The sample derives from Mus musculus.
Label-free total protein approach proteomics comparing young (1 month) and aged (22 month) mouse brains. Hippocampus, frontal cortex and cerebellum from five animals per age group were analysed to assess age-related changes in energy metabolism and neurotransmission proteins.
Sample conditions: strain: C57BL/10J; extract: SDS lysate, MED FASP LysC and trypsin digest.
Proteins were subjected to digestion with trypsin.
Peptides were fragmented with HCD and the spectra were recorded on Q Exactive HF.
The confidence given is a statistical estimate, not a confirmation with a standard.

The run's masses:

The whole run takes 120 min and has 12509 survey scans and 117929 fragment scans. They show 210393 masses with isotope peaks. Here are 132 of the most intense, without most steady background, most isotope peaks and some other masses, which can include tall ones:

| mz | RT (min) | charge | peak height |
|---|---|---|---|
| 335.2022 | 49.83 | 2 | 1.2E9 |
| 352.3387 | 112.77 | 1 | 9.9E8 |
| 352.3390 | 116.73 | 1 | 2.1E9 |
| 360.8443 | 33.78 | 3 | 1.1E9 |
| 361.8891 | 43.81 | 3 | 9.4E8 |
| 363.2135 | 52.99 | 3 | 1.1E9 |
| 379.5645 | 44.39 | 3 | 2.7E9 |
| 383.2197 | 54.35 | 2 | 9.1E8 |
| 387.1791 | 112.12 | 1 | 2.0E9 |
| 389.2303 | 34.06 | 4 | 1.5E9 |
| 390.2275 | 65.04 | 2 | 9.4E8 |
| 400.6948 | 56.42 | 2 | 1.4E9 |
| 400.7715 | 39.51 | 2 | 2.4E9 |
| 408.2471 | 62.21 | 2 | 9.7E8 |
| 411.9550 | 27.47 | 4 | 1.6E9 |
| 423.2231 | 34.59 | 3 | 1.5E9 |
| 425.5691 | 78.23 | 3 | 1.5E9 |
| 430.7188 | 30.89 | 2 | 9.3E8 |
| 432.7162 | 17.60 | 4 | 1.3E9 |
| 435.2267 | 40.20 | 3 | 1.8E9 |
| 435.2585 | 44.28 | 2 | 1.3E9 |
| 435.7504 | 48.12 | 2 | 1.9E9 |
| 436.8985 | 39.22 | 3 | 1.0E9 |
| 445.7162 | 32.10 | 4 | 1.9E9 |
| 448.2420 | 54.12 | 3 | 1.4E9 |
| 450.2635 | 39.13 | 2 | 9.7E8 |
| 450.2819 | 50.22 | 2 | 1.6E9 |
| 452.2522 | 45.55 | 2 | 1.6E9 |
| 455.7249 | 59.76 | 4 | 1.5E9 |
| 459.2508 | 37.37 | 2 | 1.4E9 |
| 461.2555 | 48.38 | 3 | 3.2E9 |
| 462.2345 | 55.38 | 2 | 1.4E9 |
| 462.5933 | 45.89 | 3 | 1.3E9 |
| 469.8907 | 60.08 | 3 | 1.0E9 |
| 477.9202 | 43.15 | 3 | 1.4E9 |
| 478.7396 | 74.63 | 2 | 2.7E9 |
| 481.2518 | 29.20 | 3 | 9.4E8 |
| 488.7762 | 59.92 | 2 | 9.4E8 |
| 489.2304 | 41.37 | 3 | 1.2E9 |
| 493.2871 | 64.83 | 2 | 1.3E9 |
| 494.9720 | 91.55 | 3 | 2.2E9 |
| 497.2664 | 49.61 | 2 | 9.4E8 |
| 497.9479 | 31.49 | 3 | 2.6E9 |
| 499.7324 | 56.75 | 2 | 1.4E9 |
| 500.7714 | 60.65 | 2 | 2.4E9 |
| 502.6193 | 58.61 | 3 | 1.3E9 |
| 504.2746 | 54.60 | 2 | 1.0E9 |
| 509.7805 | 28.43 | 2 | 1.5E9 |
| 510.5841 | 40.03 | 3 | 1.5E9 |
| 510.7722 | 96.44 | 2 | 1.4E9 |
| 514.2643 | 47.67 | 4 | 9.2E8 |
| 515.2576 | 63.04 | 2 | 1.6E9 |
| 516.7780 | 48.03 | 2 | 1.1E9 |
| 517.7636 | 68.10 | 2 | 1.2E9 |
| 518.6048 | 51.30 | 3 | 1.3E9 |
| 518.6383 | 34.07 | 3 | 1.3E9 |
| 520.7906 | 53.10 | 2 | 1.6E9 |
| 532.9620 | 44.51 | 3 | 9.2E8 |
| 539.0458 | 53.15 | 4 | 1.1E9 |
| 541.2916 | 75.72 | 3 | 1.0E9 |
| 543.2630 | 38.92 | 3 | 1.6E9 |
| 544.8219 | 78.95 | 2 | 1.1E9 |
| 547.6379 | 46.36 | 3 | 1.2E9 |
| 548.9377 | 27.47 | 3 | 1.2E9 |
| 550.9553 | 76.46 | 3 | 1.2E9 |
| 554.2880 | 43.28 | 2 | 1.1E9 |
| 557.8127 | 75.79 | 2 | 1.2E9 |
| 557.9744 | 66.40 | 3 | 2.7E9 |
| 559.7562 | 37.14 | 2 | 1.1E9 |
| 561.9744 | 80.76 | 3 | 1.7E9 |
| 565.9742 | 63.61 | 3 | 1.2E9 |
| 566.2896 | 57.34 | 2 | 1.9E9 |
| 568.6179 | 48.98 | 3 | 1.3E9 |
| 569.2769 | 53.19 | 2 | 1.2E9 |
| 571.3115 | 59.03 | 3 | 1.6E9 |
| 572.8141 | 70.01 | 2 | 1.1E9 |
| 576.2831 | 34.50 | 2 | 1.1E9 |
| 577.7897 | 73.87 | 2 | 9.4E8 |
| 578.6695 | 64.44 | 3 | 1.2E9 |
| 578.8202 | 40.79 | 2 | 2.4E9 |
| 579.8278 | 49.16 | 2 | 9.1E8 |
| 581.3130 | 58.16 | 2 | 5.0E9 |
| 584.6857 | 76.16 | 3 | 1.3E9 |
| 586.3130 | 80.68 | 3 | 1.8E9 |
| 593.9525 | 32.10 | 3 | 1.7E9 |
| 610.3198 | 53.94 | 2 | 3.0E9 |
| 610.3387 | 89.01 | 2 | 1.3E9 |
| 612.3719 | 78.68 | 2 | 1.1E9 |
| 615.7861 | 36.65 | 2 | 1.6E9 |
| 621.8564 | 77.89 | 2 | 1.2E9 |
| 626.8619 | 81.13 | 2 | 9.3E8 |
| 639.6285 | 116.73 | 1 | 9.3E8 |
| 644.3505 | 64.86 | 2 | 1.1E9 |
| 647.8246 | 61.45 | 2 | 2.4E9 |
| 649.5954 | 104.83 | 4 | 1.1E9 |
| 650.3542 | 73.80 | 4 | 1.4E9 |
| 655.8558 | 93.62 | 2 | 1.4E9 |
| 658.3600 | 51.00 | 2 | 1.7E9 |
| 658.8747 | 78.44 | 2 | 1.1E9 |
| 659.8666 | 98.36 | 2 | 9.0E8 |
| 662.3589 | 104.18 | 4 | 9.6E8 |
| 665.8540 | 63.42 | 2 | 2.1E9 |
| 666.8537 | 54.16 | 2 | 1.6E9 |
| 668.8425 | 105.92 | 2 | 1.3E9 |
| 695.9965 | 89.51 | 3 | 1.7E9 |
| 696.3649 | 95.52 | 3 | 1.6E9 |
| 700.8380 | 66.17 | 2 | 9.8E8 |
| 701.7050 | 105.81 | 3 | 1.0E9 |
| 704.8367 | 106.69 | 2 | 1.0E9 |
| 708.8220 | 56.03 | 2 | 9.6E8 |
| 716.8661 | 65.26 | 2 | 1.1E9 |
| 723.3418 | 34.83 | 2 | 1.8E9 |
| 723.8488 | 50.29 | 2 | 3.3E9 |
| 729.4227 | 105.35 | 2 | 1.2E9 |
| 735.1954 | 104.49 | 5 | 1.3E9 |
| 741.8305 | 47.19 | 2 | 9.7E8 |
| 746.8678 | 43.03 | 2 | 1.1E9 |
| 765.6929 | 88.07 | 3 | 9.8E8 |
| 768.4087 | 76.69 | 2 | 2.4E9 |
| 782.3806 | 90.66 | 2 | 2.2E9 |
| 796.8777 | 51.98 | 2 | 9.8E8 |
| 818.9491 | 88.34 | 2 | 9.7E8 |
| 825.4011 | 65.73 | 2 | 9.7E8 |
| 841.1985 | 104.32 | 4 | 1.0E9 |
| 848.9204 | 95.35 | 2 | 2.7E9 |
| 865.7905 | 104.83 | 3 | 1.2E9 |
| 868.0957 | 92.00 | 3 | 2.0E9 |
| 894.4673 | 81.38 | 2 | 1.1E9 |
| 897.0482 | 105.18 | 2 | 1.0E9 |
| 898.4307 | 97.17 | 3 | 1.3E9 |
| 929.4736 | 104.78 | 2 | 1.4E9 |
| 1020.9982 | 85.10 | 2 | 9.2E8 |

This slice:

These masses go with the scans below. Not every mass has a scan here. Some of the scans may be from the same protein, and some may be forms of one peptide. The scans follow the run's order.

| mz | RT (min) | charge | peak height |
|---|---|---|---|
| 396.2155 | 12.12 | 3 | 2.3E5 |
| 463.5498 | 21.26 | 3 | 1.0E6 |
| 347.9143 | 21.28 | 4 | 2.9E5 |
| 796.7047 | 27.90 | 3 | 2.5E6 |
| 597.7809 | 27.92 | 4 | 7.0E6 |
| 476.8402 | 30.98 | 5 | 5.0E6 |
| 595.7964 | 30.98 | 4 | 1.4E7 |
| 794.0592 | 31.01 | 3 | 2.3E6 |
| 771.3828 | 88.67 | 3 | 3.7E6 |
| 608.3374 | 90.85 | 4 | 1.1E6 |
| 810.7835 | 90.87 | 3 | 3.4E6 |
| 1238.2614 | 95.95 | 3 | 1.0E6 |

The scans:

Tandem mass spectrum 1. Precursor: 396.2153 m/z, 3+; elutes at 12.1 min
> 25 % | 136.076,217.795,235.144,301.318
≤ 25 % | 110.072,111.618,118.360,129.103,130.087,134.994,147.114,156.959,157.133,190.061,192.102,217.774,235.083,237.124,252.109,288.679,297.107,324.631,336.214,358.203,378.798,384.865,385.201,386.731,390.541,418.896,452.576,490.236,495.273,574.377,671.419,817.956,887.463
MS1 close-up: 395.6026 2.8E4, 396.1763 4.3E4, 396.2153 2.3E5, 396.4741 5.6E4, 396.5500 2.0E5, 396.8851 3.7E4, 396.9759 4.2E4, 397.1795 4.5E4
First choice: NHYTPVRTAK (99%)
Protein: Protein shisa-6 (Shisa6, Q3UH99)
Peak assignments:
110.072  H immonium
129.103  y1-H2O
130.087  y1-NH3
136.076  Y immonium
147.114  y1
235.083  b2-NH3
252.109  b2
336.214  y6(2+)
358.203  y9(3+)
386.731  y7(2+)
390.541  prec-NH3(3+)
574.377  y5
671.419  y6

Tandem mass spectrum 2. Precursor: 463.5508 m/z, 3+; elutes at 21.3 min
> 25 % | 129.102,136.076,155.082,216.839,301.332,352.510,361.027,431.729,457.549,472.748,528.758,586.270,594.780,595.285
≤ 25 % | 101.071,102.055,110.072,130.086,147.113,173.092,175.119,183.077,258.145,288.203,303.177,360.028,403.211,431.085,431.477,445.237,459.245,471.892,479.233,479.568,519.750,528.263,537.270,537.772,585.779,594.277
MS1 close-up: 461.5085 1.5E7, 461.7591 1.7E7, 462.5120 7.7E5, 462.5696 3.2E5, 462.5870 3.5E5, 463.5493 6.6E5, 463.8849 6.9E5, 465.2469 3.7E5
First choice: EADEYYMRRR (90%)
Protein: Protein shisa-6 (Shisa6, Q3UH99)
Peak assignments:
102.055  a1
136.076  Y immonium
173.092  a2
175.119  y1
183.077  b2-H2O
457.549  prec-H2O(3+)
472.748  y6(2+)
528.263  y7-H2O(2+)
528.758  y7-NH3(2+)
537.270  y7(2+)
537.772  y7(2+)+i
585.779  y8-H2O(2+)
586.270  y8-NH3(2+)
594.780  y8(2+)
595.285  y8(2+)+i

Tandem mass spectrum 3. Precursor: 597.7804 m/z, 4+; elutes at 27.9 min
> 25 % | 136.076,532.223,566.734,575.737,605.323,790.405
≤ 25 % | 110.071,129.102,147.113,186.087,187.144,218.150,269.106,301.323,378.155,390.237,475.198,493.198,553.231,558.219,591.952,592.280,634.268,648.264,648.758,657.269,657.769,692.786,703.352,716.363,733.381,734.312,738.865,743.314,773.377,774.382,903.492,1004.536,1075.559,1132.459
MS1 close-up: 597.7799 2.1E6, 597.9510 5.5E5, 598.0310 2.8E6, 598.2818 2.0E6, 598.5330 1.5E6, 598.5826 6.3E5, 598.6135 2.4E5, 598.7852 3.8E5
First choice: MHSHPSASNNSYATLGQSQTAAK (99%)
Protein: Protein shisa-6 (Shisa6, Q3UH99)
Peak assignments:
110.071  H immonium
129.102  y1-H2O
136.076  Y immonium
147.113  y1
186.087  internal GQ
218.150  y2
269.106  b2
390.237  y4
475.198  b9(2+)
493.198  b4
532.223  b10(2+)
566.734  b11-H2O(2+)
575.737  b11(2+)
605.323  y6
648.264  b12-H2O(2+)
648.758  b12-NH3(2+)
657.269  b12(2+)
657.769  b12(2+)+i
692.786  b13(2+)
716.363  y7-NH3
733.381  y7
734.312  b14-H2O(2+)
743.314  b14(2+)
773.377  y8-NH3
790.405  y8
903.492  y9
1004.536  y10
1132.459  b11-H2O

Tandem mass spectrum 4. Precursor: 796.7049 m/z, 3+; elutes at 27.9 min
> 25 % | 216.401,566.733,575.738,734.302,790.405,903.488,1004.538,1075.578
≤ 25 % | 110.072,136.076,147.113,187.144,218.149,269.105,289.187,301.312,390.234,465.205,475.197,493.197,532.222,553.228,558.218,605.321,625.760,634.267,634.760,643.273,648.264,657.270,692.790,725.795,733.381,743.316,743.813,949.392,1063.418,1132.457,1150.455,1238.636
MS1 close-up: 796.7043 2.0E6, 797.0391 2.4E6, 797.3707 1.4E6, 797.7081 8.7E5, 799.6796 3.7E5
Same neutral mass as scan 3, in a different charge state and at about the same time. Shared peaks include that scan's y1, y2, y4, y6, y7, y8, y9 and y10.
First choice: MHSHPSASNNSYATLGQSQTAAK (99%)
Protein: Protein shisa-6 (Shisa6, Q3UH99)
Peak assignments:
110.072  H immonium
136.076  Y immonium
147.113  y1
218.149  y2
269.105  b2
289.187  y3
390.234  y4
465.205  a4
475.197  b9(2+)
493.197  b4
532.222  b10(2+)
566.733  b11-H2O(2+)
575.738  b11(2+)
605.321  y6
648.264  b12-H2O(2+)
657.270  b12(2+)
692.790  b13(2+)
733.381  y7
734.302  b14-H2O(2+)
743.316  b14(2+)
743.813  b14(2+)+i
790.405  y8
903.488  y9
949.392  b9
1004.538  y10
1075.578  y11
1132.457  b11-H2O
1150.455  b11
1238.636  y12

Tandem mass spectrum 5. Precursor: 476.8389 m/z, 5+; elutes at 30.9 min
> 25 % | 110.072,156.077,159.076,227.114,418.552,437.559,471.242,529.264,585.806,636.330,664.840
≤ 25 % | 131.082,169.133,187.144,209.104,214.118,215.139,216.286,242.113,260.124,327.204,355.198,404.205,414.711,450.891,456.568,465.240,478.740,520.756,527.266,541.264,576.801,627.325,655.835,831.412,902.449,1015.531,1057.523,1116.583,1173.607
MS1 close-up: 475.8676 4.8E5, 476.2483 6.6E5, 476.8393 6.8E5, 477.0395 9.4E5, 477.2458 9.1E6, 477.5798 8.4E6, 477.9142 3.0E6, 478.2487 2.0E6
First choice: unidentified

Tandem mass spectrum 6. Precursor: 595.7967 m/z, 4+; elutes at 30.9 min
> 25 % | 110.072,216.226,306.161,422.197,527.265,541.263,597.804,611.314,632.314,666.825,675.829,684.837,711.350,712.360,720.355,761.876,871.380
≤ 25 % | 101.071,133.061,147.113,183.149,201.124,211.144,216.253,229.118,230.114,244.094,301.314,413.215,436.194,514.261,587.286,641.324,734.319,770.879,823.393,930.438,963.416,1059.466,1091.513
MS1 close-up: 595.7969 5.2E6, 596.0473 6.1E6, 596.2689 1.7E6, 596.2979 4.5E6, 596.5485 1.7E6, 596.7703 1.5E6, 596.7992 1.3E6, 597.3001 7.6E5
First choice: GDRQYNHPILSSATQTPTHEK (99%)
Protein: Protein shisa-6 (Shisa6, Q3UH99)
Peak assignments:
101.071  Q immonium
110.072  H immonium
147.113  y1
183.149  internal PI-CO
201.124  internal LS
211.144  internal PI
230.114  internal TQ
306.161  y5(2+)
413.215  y3
436.194  b7(2+)
514.261  y4
541.263  b9(2+)
597.804  b10(2+)
611.314  y5
632.314  b11-H2O(2+)
641.324  b11(2+)
675.829  b12-H2O(2+)
684.837  b12(2+)
711.350  b13-H2O(2+)
712.360  y6
720.355  b13(2+)
734.319  b6
761.876  b14-H2O(2+)
770.879  b14(2+)
823.393  y7-NH3
871.380  b7

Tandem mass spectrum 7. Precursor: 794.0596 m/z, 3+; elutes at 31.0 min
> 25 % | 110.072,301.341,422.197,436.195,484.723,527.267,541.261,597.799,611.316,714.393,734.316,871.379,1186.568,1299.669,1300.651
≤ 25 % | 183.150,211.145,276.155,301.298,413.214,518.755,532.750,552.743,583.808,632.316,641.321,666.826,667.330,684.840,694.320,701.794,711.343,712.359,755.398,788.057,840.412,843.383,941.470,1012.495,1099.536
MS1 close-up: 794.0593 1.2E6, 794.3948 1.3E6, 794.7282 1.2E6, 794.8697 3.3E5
The same neutral mass as scan 6, in a different charge state and at about the same time. Shared peaks include that scan's b7(2+), b9(2+), b10(2+), b11(2+), b12(2+), y3, y5 and y6.
First choice: GDRQYNHPILSSATQTPTHEK (99%)
Protein: Protein shisa-6 (Shisa6, Q3UH99)
Peak assignments:
110.072  H immonium
183.150  internal PI-CO
211.145  internal PI
276.155  y2
413.214  y3
436.195  b7(2+)
484.723  b8(2+)
532.750  b9-NH3(2+)
541.261  b9(2+)
597.799  b10(2+)
611.316  y5
632.316  b11-H2O(2+)
641.321  b11(2+)
684.840  b12(2+)
711.343  b13-H2O(2+)
712.359  y6
734.316  b6
755.398  y14(2+)
788.057  prec-H2O(3+)
840.412  y7
843.383  a7
871.379  b7
941.470  y8
1012.495  y9
1099.536  y10
1186.568  y11
1299.669  y12

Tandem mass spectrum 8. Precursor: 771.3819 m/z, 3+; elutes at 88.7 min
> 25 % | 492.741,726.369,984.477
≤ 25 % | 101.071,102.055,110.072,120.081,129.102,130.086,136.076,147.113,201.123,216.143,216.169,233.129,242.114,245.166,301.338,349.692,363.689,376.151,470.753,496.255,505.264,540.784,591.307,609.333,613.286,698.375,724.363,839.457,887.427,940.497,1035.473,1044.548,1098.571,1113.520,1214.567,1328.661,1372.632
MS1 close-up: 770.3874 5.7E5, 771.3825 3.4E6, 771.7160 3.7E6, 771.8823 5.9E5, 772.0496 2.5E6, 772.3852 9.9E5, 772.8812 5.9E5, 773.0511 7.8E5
First choice: PRMNNILTSATEPYDLSFSR (99%)
Protein: Protein shisa-6 (Shisa6, Q3UH99)
Peak assignments:
102.055  E immonium
120.081  F immonium
136.076  Y immonium
201.123  internal LS
363.689  b6(2+)
376.151  internal PYD
470.753  b8(2+)
492.741  y8(2+)
496.255  y4
505.264  b9-H2O(2+)
540.784  b10-H2O(2+)
591.307  b11-H2O(2+)
609.333  y5
613.286  b5
698.375  a6
724.363  y6
726.369  b6
839.457  b7
887.427  y7
940.497  b8
984.477  y8
1098.571  b10
1113.520  y9
1214.567  y10
1328.661  b12
1372.632  y12

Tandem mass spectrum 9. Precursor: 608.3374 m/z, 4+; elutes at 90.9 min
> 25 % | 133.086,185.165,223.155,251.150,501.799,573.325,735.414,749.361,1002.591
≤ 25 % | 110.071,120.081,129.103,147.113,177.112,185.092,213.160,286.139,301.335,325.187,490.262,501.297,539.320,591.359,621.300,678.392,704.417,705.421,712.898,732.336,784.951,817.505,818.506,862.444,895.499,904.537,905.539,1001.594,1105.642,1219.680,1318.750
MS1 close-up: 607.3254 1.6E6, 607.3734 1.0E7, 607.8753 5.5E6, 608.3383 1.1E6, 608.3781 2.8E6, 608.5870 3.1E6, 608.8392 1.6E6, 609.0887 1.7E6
First choice: HLPDLAARGTLPLNVIQMSQQK (90%)
Protein: Protein shisa-6 (Shisa6, Q3UH99)
Peak assignments:
110.071  H immonium
129.103  y1-H2O
147.113  y1
223.155  a2
251.150  b2
325.187  internal PLN
490.262  y4
573.325  b11(2+)
621.300  y5
678.392  b13(2+)
732.336  y6-NH3
735.414  b14(2+)
749.361  y6
784.951  b15(2+)
862.444  y7

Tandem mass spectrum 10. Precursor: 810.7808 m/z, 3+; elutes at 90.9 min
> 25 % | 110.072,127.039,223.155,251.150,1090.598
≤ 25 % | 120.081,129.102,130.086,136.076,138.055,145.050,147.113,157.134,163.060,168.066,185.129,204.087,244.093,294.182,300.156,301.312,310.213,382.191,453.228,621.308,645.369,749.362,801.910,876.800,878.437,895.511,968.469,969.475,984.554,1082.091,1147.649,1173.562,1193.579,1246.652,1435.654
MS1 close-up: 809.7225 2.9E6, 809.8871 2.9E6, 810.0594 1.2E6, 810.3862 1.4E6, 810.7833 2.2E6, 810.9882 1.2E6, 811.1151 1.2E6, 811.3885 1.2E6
Same neutral mass as scan 9, in a different charge state and at about the same time. Shared peaks include that scan's b2, y1, y5 and y6.
First choice: HLPDLAARGTLPLNVIQMSQQK (60%) / something else (40%)
Protein: Protein shisa-6 (Shisa6, Q3UH99), if the peptide is right
Peak assignments:
110.072  H immonium
129.102  y1-H2O
130.086  y1-NH3
147.113  y1
157.134  internal LA-CO
185.129  internal LA
223.155  a2
251.150  b2
300.156  internal DLA
621.308  y5
749.362  y6
984.554  y18(2+)
1082.091  y20-NH3(2+)
1090.598  y20(2+)

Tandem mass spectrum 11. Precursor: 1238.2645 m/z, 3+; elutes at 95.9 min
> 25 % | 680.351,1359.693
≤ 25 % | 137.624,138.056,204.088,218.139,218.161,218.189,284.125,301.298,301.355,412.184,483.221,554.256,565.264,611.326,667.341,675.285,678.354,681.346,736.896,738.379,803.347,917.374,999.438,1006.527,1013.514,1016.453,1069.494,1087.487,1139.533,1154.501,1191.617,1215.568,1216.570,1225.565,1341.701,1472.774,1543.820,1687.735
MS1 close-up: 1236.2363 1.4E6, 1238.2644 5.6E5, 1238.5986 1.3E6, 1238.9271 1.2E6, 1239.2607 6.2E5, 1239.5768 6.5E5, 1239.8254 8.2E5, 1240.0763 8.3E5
First choice: DTTEDLQNVAGASEGQAPGEQAALPAGQTQVLSEMAK (90%)
Protein: Protein TMED8 (Tmed8, Q3UHI4)
Peak assignments:
284.125  internal PGE
412.184  internal PGEQ
483.221  internal PGEQA
554.256  internal PGEQAA
565.264  y5
675.285  b6
678.354  y6
680.351  y13(2+)
736.896  y14(2+)
803.347  b7
917.374  b8
999.438  b9-NH3
1006.527  y9
1013.514  y20(2+)
1016.453  b9
1069.494  b10-H2O
1087.487  b10
1191.617  y11
1215.568  b12
1216.570  b12+i
1341.701  y13-H2O
1359.693  y13
1472.774  y14
1543.820  y15
1687.735  b17

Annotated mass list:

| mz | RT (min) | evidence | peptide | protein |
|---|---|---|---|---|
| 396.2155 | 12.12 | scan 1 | NHYTPVRTAK | Shisa6 |
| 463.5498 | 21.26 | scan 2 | EADEYYMRRR | Shisa6 |
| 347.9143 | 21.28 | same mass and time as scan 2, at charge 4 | EADEYYMRRR | Shisa6 |
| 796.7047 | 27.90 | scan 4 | MHSHPSASNNSYATLGQSQTAAK | Shisa6 |
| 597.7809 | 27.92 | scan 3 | MHSHPSASNNSYATLGQSQTAAK | Shisa6 |
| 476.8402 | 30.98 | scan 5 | no label | - |
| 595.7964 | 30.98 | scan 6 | GDRQYNHPILSSATQTPTHEK | Shisa6 |
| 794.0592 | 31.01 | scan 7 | GDRQYNHPILSSATQTPTHEK | Shisa6 |
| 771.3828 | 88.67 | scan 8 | PRMNNILTSATEPYDLSFSR | Shisa6 |
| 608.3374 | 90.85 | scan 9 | HLPDLAARGTLPLNVIQMSQQK | Shisa6 |
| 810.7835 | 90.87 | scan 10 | HLPDLAARGTLPLNVIQMSQQK (uncertain) | Shisa6, if the peptide is right |
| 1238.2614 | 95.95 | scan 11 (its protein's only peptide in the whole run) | DTTEDLQNVAGASEGQAPGEQAALPAGQTQVLSEMAK | Tmed8 (rests on one peptide) |

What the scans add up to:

- Scans 1, 2, 3, 4, 6, 7, 8 and 9: 6 peptides of Protein shisa-6 (Shisa6, Q3UH99). These scans cover residues 260-269, 273-313, 346-377 and 469-491 of its 525 residues. Scan 10 may belong here too.